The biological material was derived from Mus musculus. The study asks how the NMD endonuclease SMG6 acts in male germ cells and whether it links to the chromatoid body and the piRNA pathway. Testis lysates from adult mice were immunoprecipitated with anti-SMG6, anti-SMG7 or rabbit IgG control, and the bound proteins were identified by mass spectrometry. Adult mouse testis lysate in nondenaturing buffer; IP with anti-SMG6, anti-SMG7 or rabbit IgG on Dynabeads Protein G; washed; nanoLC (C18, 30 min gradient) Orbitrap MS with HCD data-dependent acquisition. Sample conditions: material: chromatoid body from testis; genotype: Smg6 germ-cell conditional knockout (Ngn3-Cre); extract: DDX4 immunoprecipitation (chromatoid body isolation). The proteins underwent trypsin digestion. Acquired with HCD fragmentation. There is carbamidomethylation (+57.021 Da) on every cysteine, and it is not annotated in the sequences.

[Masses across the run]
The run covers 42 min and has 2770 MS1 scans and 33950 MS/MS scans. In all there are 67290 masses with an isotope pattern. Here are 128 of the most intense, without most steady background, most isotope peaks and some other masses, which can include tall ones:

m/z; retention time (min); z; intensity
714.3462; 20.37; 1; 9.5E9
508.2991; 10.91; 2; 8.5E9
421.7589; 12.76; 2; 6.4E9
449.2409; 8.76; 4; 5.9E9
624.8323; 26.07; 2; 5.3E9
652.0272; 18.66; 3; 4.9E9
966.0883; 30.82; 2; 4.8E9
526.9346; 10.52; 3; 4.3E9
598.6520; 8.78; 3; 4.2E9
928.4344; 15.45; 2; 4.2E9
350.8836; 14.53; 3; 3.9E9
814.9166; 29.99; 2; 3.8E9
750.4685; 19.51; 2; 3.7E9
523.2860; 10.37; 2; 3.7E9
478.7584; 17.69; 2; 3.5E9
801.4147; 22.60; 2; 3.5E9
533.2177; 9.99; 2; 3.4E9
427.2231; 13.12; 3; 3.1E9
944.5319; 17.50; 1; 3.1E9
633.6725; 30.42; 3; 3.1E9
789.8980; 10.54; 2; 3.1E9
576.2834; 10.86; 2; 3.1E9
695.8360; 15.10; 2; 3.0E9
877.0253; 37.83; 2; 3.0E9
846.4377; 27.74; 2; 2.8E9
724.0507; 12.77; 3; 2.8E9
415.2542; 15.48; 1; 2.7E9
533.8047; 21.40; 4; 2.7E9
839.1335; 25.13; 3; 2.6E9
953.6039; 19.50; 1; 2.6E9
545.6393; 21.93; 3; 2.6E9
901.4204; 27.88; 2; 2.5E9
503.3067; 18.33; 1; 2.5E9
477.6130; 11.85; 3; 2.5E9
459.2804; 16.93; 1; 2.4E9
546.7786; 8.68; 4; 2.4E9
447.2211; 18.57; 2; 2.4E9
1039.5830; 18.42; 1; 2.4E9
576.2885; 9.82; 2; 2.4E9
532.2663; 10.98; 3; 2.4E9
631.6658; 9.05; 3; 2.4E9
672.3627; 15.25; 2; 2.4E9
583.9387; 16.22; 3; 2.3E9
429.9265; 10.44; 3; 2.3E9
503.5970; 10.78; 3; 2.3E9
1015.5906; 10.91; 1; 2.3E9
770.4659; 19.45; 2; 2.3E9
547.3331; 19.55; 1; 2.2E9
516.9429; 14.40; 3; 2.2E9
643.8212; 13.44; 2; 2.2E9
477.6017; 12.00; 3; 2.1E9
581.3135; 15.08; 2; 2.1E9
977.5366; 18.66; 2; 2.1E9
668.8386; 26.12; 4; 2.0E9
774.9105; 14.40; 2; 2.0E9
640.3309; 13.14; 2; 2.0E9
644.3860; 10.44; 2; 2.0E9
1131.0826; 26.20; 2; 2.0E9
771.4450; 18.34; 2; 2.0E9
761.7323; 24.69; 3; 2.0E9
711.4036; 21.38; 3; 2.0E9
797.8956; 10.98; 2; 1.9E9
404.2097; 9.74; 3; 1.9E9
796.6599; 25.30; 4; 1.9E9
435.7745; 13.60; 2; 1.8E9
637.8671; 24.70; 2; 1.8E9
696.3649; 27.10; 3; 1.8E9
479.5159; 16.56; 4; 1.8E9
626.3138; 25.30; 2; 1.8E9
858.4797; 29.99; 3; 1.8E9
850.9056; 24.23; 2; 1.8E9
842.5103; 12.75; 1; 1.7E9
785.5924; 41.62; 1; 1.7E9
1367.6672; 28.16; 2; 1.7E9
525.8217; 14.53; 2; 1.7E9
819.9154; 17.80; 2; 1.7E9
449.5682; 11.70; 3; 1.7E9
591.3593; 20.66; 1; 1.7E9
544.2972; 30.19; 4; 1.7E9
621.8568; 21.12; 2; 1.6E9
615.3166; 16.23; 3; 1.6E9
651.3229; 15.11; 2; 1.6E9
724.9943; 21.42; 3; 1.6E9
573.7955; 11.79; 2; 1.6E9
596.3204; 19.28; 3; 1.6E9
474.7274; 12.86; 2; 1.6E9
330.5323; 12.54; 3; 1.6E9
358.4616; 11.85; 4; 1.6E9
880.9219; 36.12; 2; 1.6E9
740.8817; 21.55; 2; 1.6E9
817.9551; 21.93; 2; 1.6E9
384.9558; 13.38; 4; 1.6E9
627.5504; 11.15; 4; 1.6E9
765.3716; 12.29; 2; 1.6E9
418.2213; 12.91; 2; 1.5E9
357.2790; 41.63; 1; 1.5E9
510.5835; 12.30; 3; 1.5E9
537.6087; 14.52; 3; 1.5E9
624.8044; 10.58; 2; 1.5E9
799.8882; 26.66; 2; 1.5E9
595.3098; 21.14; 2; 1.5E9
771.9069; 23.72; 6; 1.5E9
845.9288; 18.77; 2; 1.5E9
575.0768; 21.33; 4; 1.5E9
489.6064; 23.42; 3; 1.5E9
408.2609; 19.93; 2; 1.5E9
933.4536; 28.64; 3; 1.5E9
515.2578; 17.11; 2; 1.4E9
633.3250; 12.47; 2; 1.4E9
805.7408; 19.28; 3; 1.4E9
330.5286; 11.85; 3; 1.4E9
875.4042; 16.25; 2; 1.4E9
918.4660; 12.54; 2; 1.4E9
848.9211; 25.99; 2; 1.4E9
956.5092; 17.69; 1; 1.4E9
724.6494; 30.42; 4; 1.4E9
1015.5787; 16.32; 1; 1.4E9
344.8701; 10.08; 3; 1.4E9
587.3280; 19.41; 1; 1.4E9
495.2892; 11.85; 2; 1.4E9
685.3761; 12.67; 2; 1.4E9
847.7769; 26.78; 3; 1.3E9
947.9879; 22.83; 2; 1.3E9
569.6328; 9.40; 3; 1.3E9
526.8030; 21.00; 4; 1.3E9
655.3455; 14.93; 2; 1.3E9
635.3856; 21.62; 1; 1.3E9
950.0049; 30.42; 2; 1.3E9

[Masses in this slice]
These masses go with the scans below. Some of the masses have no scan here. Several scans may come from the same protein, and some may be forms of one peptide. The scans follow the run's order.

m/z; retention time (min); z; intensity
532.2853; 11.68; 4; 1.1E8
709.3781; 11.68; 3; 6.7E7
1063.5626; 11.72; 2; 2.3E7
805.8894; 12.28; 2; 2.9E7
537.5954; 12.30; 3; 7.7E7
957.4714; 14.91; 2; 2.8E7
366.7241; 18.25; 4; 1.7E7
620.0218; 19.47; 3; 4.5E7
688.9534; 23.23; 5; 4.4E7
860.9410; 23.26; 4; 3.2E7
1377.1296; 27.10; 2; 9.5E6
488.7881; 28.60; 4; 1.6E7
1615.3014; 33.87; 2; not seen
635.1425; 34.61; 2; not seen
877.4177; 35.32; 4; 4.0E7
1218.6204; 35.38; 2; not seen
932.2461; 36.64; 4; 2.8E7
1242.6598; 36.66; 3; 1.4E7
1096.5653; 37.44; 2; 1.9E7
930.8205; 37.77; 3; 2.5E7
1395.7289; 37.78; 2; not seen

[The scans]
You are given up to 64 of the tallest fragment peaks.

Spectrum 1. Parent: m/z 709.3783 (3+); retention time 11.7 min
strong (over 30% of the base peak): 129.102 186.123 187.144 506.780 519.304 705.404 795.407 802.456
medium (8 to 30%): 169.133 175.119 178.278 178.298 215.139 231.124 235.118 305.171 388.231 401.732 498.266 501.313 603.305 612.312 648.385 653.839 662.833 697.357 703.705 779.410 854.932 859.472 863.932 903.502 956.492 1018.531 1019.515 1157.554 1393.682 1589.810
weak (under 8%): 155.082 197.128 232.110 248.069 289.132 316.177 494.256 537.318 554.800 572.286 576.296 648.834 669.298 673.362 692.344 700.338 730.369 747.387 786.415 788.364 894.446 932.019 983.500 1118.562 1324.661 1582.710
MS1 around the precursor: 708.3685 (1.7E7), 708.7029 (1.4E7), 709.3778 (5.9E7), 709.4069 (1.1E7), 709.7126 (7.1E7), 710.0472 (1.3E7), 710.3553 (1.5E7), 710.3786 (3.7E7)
Likeliest peptide: TLGKHPVSCKDTPGFIVNR
Est. probability: 0.99
Protein: Hydroxyacyl-coenzyme A dehydrogenase, mitochondrial (Hadh, Q61425)
Peaks accounted for: 155.082 -> internal PG, 175.119 -> y1, 186.123 -> internal GK, 187.144 -> a2, 197.128 -> b2-H2O, 215.139 -> b2, 235.118 -> internal HP, 248.069 -> internal SC, 289.132 -> internal CK, 316.177 -> y5-NH3^2, 388.231 -> y3, 401.732 -> y7^2, 501.313 -> y4, 519.304 -> b5-H2O, 537.318 -> b5, 554.800 -> b10^2, 572.286 -> internal PVSCK, 603.305 -> b11-H2O^2, 612.312 -> b11^2, 648.385 -> y5, 653.839 -> y11^2, 662.833 -> b12^2, 697.357 -> y12^2, 703.705 -> precursor-NH3^3, 705.404 -> y6, 795.407 -> y14^2, 802.456 -> y7, 854.932 -> y15-H2O^2, 863.932 -> y15^2, 903.502 -> y8, 956.492 -> y17^2, 1018.531 -> y9, 1324.661 -> b12, 1393.682 -> y12, 1589.810 -> y14

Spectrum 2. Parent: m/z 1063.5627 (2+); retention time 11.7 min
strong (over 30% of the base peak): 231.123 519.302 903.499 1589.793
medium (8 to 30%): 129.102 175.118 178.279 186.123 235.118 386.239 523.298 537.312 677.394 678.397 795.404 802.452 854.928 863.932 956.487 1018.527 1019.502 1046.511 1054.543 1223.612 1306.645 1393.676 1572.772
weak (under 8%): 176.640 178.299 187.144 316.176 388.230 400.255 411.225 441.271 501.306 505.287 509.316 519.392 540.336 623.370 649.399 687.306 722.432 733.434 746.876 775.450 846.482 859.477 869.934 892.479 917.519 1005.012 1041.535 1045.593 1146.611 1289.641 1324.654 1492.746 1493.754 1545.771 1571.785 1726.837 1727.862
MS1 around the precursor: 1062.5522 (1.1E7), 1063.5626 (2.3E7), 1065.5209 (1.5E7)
The same neutral mass as scan 1, in a different charge state and at about the same time. Recurring here: scan 1's y7, y8, y9, y12, y14, y14^2, y15^2 and y17^2.
Likeliest peptide: TLGKHPVSCKDTPGFIVNR
Est. probability: 0.99
Protein: Hydroxyacyl-coenzyme A dehydrogenase, mitochondrial (Hadh, Q61425)
Peaks accounted for: 175.118 -> y1, 186.123 -> internal GK, 187.144 -> a2, 235.118 -> internal HP, 388.230 -> y3, 400.255 -> b4, 501.306 -> y4, 509.316 -> a5, 519.302 -> b5-H2O, 537.312 -> b5, 687.306 -> internal PVSCKD, 733.434 -> b7, 746.876 -> y13^2, 795.404 -> y14^2, 802.452 -> y7, 854.928 -> y15-H2O^2, 863.932 -> y15^2, 869.934 -> b16^2, 903.499 -> y8, 956.487 -> y17^2, 1018.527 -> y9, 1054.543 -> precursor-H2O^2, 1146.611 -> y10, 1223.612 -> b11, 1289.641 -> y11-NH3, 1306.645 -> y11, 1324.654 -> b12, 1393.676 -> y12, 1492.746 -> y13, 1493.754 -> y13+i, 1571.785 -> y14-H2O, 1572.772 -> y14-NH3, 1589.793 -> y14, 1726.837 -> y15

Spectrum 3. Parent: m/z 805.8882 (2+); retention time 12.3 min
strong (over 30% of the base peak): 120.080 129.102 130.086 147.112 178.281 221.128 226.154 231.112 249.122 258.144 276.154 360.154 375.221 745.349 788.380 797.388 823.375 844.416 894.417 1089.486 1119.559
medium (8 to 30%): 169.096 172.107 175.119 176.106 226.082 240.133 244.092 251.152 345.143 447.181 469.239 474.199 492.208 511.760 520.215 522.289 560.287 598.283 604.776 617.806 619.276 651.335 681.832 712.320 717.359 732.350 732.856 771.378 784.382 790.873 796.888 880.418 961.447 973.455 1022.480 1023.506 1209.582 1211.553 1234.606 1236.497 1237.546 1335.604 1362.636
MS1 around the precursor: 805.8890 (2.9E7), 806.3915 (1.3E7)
Likeliest peptide: FTENPKAGDEFVEK
Est. probability: 0.99
Protein: Hydroxyacyl-coenzyme A dehydrogenase, mitochondrial (Hadh, Q61425)
Peaks accounted for: 120.080 -> F immonium, 129.102 -> y1-H2O, 130.086 -> y1-NH3, 147.112 -> y1, 221.128 -> a2, 226.082 -> internal EN-H2O, 226.154 -> internal PK, 231.112 -> b2-H2O, 244.092 -> internal EN, 249.122 -> b2, 258.144 -> y2-H2O, 276.154 -> y2, 360.154 -> b3-H2O, 375.221 -> y3, 469.239 -> internal ENPK, 474.199 -> b4-H2O, 492.208 -> b4, 511.760 -> y9^2, 522.289 -> y4, 560.287 -> y10^2, 598.283 -> internal PKAGDE, 651.335 -> y5, 681.832 -> y12^2, 717.359 -> b6, 732.350 -> y13^2, 732.856 -> y13^2+i, 771.378 -> b7-NH3, 788.380 -> b7, 796.888 -> precursor-H2O^2, 797.388 -> precursor-NH3^2, 823.375 -> y7, 894.417 -> y8, 1089.486 -> b10, 1119.559 -> y10, 1335.604 -> b12, 1362.636 -> y12

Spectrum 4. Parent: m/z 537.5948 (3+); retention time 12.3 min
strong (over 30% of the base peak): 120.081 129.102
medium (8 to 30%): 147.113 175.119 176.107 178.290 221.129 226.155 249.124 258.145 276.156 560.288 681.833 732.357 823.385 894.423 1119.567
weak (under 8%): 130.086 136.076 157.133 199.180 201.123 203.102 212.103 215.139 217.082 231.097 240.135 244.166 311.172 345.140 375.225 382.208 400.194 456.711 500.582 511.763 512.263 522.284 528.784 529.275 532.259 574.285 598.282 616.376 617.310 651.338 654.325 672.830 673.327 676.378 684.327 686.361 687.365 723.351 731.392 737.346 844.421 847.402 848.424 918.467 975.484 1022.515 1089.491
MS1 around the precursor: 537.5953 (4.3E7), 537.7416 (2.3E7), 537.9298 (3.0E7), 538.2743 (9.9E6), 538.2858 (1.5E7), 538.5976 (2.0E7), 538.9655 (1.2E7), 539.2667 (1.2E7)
The same neutral mass as scan 3, in a different charge state and at about the same time. Recurring here: scan 3's y5, y7, y8, y9^2, y10, y10^2, y12^2 and y13^2.
Likeliest peptide: FTENPKAGDEFVEK
Est. probability: 0.99
Protein: Hydroxyacyl-coenzyme A dehydrogenase, mitochondrial (Hadh, Q61425)
Peaks accounted for: 120.081 -> F immonium, 129.102 -> y1-H2O, 130.086 -> y1-NH3, 147.113 -> y1, 203.102 -> internal TE-CO, 212.103 -> internal NP, 221.129 -> a2, 226.155 -> internal PK, 231.097 -> internal TE, 249.124 -> b2, 258.145 -> y2-H2O, 276.156 -> y2, 345.140 -> internal TEN, 375.225 -> y3, 511.763 -> y9^2, 512.263 -> y9^2+i, 560.288 -> y10^2, 598.282 -> internal PKAGDE, 617.310 -> y11^2, 651.338 -> y5, 672.830 -> y12-H2O^2, 673.327 -> y12-H2O^2+i, 681.833 -> y12^2, 723.351 -> y13-H2O^2, 732.357 -> y13^2, 823.385 -> y7, 894.423 -> y8, 1022.515 -> y9, 1089.491 -> b10, 1119.567 -> y10

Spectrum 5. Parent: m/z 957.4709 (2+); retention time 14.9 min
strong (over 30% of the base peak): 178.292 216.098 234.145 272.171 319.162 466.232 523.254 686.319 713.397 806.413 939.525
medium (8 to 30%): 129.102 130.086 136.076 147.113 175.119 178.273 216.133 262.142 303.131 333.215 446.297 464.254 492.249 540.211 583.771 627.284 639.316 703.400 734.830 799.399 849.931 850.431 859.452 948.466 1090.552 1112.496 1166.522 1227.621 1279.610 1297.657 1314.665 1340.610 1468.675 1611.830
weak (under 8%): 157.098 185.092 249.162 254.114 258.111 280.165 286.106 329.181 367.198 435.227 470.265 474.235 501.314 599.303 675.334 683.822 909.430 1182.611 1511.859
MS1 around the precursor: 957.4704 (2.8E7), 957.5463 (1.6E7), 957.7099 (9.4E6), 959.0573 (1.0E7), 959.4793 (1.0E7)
Likeliest peptide: SQSPSISHCQVEQLVSK
Est. probability: 0.99
Protein: HORMA domain-containing protein 1 (Hormad1, Q9D5T7)
Peaks accounted for: 129.102 -> y1-H2O, 130.086 -> y1-NH3, 147.113 -> y1, 216.098 -> b2, 216.133 -> y2-H2O, 234.145 -> y2, 286.106 -> b3-NH3, 303.131 -> b3, 333.215 -> y3, 446.297 -> y4, 470.265 -> internal VEQL, 703.400 -> y6, 734.830 -> b13^2, 806.413 -> y14^2, 849.931 -> y15^2, 850.431 -> y15^2+i, 948.466 -> precursor-H2O^2, 1090.552 -> y9, 1112.496 -> b10, 1227.621 -> y10, 1314.665 -> y11, 1340.610 -> b12, 1468.675 -> b13, 1611.830 -> y14

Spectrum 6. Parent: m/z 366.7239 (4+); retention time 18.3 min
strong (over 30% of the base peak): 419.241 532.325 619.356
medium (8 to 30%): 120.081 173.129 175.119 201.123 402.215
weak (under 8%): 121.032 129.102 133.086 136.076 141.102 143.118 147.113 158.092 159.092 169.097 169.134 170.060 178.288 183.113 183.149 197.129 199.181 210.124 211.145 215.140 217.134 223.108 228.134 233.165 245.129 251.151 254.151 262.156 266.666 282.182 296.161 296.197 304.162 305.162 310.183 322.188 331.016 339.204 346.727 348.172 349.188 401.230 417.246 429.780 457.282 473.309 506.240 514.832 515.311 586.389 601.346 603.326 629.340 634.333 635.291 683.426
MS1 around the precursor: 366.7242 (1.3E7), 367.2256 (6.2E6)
Likeliest peptide: HRKVRPASLMIR
Est. probability: 0.90
Protein: Putative peptidyl-tRNA hydrolase PTRHD1 (Ptrhd1, D3Z4S3)
Peaks accounted for: 141.102 -> internal PA-CO, 158.092 -> y1-NH3, 169.097 -> internal PA, 173.129 -> internal SL-CO, 175.119 -> y1, 183.113 -> internal SL-H2O, 201.123 -> internal SL, 210.124 -> y3^2, 217.134 -> internal LM-CO, 245.129 -> internal LM, 266.666 -> y4^2, 310.183 -> y5^2, 401.230 -> y3-H2O, 402.215 -> y3-NH3, 419.241 -> y3, 532.325 -> y4, 601.346 -> y5-H2O, 619.356 -> y5

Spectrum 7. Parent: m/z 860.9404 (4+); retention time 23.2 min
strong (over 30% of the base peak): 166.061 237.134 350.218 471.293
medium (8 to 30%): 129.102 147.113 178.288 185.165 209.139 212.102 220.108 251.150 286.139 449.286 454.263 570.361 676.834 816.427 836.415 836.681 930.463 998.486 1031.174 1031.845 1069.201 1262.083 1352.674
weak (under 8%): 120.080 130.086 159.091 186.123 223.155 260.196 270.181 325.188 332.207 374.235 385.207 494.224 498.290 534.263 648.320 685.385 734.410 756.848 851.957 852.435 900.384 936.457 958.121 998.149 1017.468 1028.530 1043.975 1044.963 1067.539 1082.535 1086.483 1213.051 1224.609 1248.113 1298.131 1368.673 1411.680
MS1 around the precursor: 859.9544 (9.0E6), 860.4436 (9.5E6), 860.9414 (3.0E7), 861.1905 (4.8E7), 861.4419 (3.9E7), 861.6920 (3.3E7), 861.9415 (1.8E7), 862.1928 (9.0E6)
Likeliest peptide: VHLVGIDIFTGKKYEDICPSTHNMDVPNIK
Est. probability: 0.99
Protein: Eukaryotic translation initiation factor 5A-1 (Eif5a, P63242) (or a close relative)
Peaks accounted for: 120.080 -> F immonium, 129.102 -> y1-H2O, 130.086 -> y1-NH3, 147.113 -> y1, 186.123 -> internal GK, 209.139 -> a2, 212.102 -> internal PN, 223.155 -> internal HL-CO, 237.134 -> b2, 251.150 -> internal HL, 260.196 -> y2, 270.181 -> internal LVG, 286.139 -> internal GID, 325.188 -> internal PNI, 332.207 -> b3-H2O, 350.218 -> b3, 374.235 -> y3, 385.207 -> internal VGID, 449.286 -> b4, 454.263 -> y4-NH3, 471.293 -> y4, 534.263 -> y9^2, 570.361 -> y5, 676.834 -> y12^2, 685.385 -> y6, 734.410 -> b7, 756.848 -> y13^2, 816.427 -> y7, 930.463 -> y8, 998.149 -> y26^3, 998.486 -> y26^3+i, 1031.174 -> y27^3, 1067.539 -> y9, 1352.674 -> y12, 1411.680 -> y24^2

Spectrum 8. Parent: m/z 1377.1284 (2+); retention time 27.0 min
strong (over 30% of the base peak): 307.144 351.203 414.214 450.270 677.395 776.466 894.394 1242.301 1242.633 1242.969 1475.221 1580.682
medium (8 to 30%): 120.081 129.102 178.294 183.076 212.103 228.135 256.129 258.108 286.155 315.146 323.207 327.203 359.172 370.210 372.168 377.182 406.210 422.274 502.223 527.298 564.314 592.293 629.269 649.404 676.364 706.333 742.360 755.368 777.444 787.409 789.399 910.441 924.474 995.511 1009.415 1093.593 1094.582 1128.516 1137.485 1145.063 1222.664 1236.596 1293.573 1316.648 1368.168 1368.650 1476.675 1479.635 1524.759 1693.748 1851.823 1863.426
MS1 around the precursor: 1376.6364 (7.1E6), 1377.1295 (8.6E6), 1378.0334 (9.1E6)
Likeliest peptide: VWQIQSCSALTGEGVQDGMNWVCK
Est. probability: 0.99
Protein: ADP-ribosylation factor-like protein 3 (Arl3, Q9WUL7)
Peaks accounted for: 129.102 -> y1-H2O, 286.155 -> b2, 307.144 -> y2, 370.210 -> internal QIQ, 406.210 -> y3, 414.214 -> b3, 527.298 -> b4, 592.293 -> y4, 706.333 -> y5, 894.394 -> y7, 1009.415 -> y8, 1137.485 -> y9, 1293.573 -> y11, 1479.635 -> y13, 1580.682 -> y14, 1693.748 -> y15, 1851.823 -> y17

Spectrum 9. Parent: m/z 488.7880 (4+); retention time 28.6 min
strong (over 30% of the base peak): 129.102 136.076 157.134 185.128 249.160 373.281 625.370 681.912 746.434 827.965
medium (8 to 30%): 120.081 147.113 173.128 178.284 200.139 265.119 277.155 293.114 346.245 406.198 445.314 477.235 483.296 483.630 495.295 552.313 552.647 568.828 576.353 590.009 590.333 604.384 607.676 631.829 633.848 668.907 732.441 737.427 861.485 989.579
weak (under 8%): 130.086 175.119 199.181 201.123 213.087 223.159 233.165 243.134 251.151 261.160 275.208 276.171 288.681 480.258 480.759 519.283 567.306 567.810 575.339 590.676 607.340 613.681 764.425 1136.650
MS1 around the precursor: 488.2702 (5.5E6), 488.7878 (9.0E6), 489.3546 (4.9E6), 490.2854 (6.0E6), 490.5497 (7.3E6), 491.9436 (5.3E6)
Likeliest peptide: IAIYELLFKEGVMVAKK
Est. probability: 0.99
Protein: Small ribosomal subunit protein eS10 (Rps10, P63325)
Peaks accounted for: 120.081 -> F immonium, 129.102 -> y1-H2O, 130.086 -> y1-NH3, 136.076 -> Y immonium, 147.113 -> y1, 157.134 -> a2, 185.128 -> b2, 200.139 -> internal AK, 223.159 -> y4^2, 233.165 -> internal LF-CO, 243.134 -> internal EL, 249.160 -> internal IY-CO, 261.160 -> internal LF, 265.119 -> internal YE-CO, 275.208 -> y2, 276.171 -> internal FK, 277.155 -> internal IY, 288.681 -> y5^2, 293.114 -> internal YE, 346.245 -> y3, 406.198 -> internal IYE, 445.314 -> y4, 477.235 -> internal AIYE, 495.295 -> y9^2, 519.283 -> internal IYEL, 552.313 -> y14^3, 552.647 -> y14^3+i, 568.828 -> y10^2, 576.353 -> y5, 590.009 -> y15^3, 613.681 -> y16^3, 625.370 -> y11^2, 681.912 -> y12^2, 732.441 -> y7, 737.427 -> y13-H2O^2, 746.434 -> y13^2, 827.965 -> y14^2, 861.485 -> y8, 989.579 -> y9, 1136.650 -> y10

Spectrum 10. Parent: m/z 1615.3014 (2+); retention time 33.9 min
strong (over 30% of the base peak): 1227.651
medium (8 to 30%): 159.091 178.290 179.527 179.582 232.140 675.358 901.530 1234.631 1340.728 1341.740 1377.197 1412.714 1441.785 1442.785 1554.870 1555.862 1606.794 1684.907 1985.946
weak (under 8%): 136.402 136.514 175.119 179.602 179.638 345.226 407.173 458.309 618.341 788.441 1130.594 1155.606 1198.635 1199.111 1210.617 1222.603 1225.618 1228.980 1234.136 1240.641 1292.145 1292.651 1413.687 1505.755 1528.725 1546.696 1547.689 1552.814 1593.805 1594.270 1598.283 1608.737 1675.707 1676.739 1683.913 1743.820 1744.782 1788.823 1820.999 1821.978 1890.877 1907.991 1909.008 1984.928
Likeliest peptide: GYWAGLDASAQTTSHELTIPNDLIGCIIGR
Est. probability: 0.99
Protein: Poly(rC)-binding protein 2 (Pcbp2, Q61990)
Peaks accounted for: 159.091 -> W immonium, 175.119 -> y1, 232.140 -> y2, 345.226 -> y3, 407.173 -> b3, 458.309 -> y4, 618.341 -> y5, 675.358 -> y6, 788.441 -> y7, 901.530 -> y8, 1130.594 -> y10, 1198.635 -> y22^2, 1210.617 -> y11-NH3, 1225.618 -> y23-NH3^2, 1227.651 -> y11, 1234.136 -> y23^2, 1340.728 -> y12, 1341.740 -> y12+i, 1441.785 -> y13, 1442.785 -> y13+i, 1546.696 -> b15, 1547.689 -> b15+i, 1554.870 -> y14, 1555.862 -> y14+i, 1606.794 -> precursor-NH3^2, 1683.913 -> y15, 1684.907 -> y15+i, 1788.823 -> b17, 1907.991 -> y17, 1909.008 -> y17+i, 1984.928 -> b19-H2O, 1985.946 -> b19-NH3

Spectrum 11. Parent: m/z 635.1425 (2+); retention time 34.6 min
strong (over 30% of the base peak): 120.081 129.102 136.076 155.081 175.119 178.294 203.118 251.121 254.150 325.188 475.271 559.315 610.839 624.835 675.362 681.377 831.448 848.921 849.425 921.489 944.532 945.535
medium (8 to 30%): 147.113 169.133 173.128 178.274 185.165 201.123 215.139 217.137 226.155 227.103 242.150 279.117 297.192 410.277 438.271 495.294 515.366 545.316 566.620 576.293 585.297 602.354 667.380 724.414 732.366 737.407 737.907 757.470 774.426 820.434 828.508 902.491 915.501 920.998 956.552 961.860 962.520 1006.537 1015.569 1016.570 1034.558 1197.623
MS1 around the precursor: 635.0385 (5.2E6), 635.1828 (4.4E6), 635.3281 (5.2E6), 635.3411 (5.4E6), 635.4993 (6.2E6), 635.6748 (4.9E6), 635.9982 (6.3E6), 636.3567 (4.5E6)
Likeliest peptide: no peptide assigned

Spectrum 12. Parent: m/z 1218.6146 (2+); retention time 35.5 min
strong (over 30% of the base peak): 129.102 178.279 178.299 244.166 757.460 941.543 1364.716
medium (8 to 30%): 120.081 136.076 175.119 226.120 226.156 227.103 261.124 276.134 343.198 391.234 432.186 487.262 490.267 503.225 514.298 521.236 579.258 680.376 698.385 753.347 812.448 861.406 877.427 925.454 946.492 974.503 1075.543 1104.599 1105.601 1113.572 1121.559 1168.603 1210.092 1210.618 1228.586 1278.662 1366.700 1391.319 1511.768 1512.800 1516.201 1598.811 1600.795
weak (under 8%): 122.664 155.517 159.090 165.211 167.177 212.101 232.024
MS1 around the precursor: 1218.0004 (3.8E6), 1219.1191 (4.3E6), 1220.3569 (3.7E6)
Likeliest peptide: GFSGTFQLSFPYYPSPGVLFPK
Est. probability: 0.90
Protein: Heterochromatin protein 1-binding protein 3 (Hp1bp3, Q3TEA8)
Peaks accounted for: 120.081 -> F immonium, 129.102 -> y1-H2O, 136.076 -> Y immonium, 226.156 -> y2-H2O, 244.166 -> y2, 391.234 -> y3, 432.186 -> b5-H2O, 490.267 -> internal TFQL, 514.298 -> internal PGVLF, 521.236 -> internal PYYP, 579.258 -> b6-H2O, 757.460 -> y7, 925.454 -> b9, 941.543 -> y9, 1104.599 -> y10, 1105.601 -> y10+i, 1210.092 -> precursor-NH3^2, 1364.716 -> y12, 1511.768 -> y13, 1598.811 -> y14

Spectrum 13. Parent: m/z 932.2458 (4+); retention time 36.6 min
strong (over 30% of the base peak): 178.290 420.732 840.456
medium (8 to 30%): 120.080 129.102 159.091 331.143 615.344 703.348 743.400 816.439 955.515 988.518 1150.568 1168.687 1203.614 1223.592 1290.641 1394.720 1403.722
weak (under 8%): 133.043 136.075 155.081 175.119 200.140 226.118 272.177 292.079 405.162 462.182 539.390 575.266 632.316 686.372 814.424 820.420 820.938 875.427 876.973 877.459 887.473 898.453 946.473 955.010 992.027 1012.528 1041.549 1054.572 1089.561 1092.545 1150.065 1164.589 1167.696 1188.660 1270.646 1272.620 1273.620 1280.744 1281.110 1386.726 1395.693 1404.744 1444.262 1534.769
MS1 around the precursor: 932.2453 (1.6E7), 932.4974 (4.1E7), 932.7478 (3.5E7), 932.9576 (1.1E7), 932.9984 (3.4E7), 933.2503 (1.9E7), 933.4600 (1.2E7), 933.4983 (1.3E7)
Likeliest peptide: AKLLLAEVDTLLFDCDGVLWRGETAVPGAPETLR
Est. probability: 0.90
Protein: Glycerol-3-phosphate phosphatase (Pgp, Q8CHP8)
Peaks accounted for: 120.080 -> F immonium, 133.043 -> C(cam) immonium, 155.081 -> internal PG, 159.091 -> W immonium, 175.119 -> y1, 200.140 -> b2, 226.118 -> internal PGA, 420.732 -> y8^2, 539.390 -> b5, 615.344 -> y5, 743.400 -> y7, 840.456 -> y8, 876.973 -> y16^2, 955.010 -> y18^2, 955.515 -> y18^2+i, 1012.528 -> y19^2, 1092.545 -> y20^2, 1150.065 -> y21^2, 1150.568 -> y21^2+i, 1167.696 -> b11, 1223.592 -> y22^2
Further peaks fit a co-eluting peptide: AVCMLSNTTAIAEAWAR, charge 2, m/z 932.96; its peaks: 331.143 -> b3, 462.182 -> b4, 575.266 -> b5, 632.316 -> y5, 703.348 -> y6, 816.439 -> y7, 887.473 -> y8, 988.518 -> y9, 1089.561 -> y10, 1203.614 -> y11, 1290.641 -> y12, 1403.722 -> y13, 1534.769 -> y14

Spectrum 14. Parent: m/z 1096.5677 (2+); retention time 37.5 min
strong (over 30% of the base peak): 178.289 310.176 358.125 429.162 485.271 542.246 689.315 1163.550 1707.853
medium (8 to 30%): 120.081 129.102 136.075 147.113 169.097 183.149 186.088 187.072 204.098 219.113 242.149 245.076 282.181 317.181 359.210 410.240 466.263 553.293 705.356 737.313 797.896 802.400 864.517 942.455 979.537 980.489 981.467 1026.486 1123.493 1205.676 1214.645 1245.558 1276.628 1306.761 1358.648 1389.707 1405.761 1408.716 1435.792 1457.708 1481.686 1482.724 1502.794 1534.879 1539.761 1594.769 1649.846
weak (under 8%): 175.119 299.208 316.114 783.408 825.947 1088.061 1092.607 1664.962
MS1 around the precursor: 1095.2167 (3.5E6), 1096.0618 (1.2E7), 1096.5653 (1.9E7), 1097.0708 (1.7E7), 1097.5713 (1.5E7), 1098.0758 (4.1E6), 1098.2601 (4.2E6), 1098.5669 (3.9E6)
Likeliest peptide: KMVPDFYVDSIADLLPALQG
Est. probability: 0.90
Protein: Glycerol-3-phosphate phosphatase (Pgp, Q8CHP8)
Peaks accounted for: 120.081 -> F immonium, 136.075 -> Y immonium, 186.088 -> y2-H2O, 187.072 -> y2-NH3, 204.098 -> y2, 282.181 -> internal LPA, 317.181 -> y3, 359.210 -> b3, 410.240 -> internal PALQ, 485.271 -> y5, 737.313 -> internal PDFYVD, 797.896 -> b14^2, 980.489 -> b8, 1088.061 -> precursor-NH3^2, 1481.686 -> b13, 1594.769 -> b14, 1707.853 -> b15

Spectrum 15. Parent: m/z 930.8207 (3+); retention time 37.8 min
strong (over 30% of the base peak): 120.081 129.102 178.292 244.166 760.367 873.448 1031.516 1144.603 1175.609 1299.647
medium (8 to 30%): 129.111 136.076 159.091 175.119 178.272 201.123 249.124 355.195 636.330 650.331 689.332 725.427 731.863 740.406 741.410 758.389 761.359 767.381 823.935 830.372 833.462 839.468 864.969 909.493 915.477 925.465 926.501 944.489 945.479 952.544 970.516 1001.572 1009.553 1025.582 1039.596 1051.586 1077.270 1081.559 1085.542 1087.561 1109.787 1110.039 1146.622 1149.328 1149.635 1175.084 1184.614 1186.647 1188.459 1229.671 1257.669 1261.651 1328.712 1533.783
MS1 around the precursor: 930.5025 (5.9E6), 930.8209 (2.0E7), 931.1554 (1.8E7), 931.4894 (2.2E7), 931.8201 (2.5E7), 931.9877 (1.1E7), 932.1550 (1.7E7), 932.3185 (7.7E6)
Likeliest peptide: SGEKPLLGGSLMEYAILSAIAAMNEPK
Est. probability: 0.99
Protein: Heterochromatin protein 1-binding protein 3 (Hp1bp3, Q3TEA8)
Peaks accounted for: 129.102 -> y1-H2O, 136.076 -> Y immonium, 201.123 -> internal SL, 244.166 -> y2, 355.195 -> y3-H2O, 650.331 -> b13^2, 689.332 -> y6, 725.427 -> b7, 731.863 -> b14^2, 758.389 -> b15-H2O^2, 760.367 -> y7, 767.381 -> b15^2, 823.935 -> b16^2, 839.468 -> b9, 873.448 -> y8, 915.477 -> b18-NH3^2, 926.501 -> b10, 944.489 -> y9, 1031.516 -> y10, 1039.596 -> b11, 1081.559 -> y21-NH3^2, 1144.603 -> y11, 1146.622 -> y22^2, 1257.669 -> y12, 1299.647 -> b13, 1328.712 -> y13, 1533.783 -> b15
Further peaks fit a co-eluting peptide: FGVEQDVDMVFASFIR, charge 2, m/z 930.45; its peaks: 175.119 -> y1, 740.406 -> y6, 970.516 -> y8, 1085.542 -> y9, 1184.614 -> y10

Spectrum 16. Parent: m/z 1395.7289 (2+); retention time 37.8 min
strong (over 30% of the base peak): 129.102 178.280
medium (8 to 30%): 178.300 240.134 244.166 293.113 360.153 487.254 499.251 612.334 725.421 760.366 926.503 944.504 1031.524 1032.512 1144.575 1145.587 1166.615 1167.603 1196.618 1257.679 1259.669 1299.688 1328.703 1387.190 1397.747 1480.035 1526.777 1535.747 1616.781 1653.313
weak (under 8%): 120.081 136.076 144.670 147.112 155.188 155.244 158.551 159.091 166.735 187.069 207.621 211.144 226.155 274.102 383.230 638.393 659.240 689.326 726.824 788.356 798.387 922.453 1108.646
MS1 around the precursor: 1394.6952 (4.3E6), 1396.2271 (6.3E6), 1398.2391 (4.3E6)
The same neutral mass as scan 15, at another charge and at about the same time. Shared peaks include that scan's b10, y2, y6, y7, y9, y10, y12 and y13.
Likeliest peptide: SGEKPLLGGSLMEYAILSAIAAMNEPK
Est. probability: 0.99
Protein: Heterochromatin protein 1-binding protein 3 (Hp1bp3, Q3TEA8)
Peaks accounted for: 129.102 -> y1-H2O, 136.076 -> Y immonium, 147.112 -> y1, 226.155 -> y2-H2O, 244.166 -> y2, 274.102 -> b3, 487.254 -> y4, 499.251 -> b5, 612.334 -> b6, 689.326 -> y6, 725.421 -> b7, 760.366 -> y7, 926.503 -> b10, 944.504 -> y9, 1031.524 -> y10, 1257.679 -> y12, 1328.703 -> y13, 1387.190 -> precursor-NH3^2

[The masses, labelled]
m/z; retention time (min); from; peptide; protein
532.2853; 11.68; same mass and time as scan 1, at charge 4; TLGKHPVSCKDTPGFIVNR; Hadh
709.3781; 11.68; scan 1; TLGKHPVSCKDTPGFIVNR; Hadh
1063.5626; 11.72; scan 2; TLGKHPVSCKDTPGFIVNR; Hadh
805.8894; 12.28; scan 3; FTENPKAGDEFVEK; Hadh
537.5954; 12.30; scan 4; FTENPKAGDEFVEK; Hadh
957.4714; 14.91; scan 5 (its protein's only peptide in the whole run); SQSPSISHCQVEQLVSK; Hormad1 (rests on one peptide)
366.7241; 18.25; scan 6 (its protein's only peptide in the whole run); HRKVRPASLMIR; Ptrhd1 (rests on one peptide)
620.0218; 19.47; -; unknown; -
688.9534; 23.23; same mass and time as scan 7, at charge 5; VHLVGIDIFTGKKYEDICPSTHNMDVPNIK; Eif5a (or a close relative)
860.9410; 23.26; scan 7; VHLVGIDIFTGKKYEDICPSTHNMDVPNIK; Eif5a (or a close relative)
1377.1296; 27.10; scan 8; VWQIQSCSALTGEGVQDGMNWVCK; Arl3
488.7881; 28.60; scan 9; IAIYELLFKEGVMVAKK; Rps10
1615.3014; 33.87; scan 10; GYWAGLDASAQTTSHELTIPNDLIGCIIGR; Pcbp2
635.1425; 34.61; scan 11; unknown; -
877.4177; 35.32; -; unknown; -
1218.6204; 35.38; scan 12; GFSGTFQLSFPYYPSPGVLFPK; Hp1bp3
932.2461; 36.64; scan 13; AKLLLAEVDTLLFDCDGVLWRGETAVPGAPETLR; Pgp
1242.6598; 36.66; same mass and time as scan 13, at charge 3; AKLLLAEVDTLLFDCDGVLWRGETAVPGAPETLR; Pgp
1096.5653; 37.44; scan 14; KMVPDFYVDSIADLLPALQG; Pgp
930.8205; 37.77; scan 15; SGEKPLLGGSLMEYAILSAIAAMNEPK; Hp1bp3
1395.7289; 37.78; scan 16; SGEKPLLGGSLMEYAILSAIAAMNEPK; Hp1bp3

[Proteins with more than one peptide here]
- Scans 1, 2, 3 and 4: 2 peptides of Hydroxyacyl-coenzyme A dehydrogenase, mitochondrial (Hadh, Q61425). These scans cover residues 82-95 and 203-221 of its 314 residues.
- Scans 12, 15 and 16: 2 peptides of Heterochromatin protein 1-binding protein 3 (Hp1bp3, Q3TEA8). These scans cover residues 331-357 and 404-425 of its 554 residues.
- Scans 13 and 14: 2 peptides of Glycerol-3-phosphate phosphatase (Pgp, Q8CHP8). These scans cover residues 21-54 and 302-321 of its 321 residues.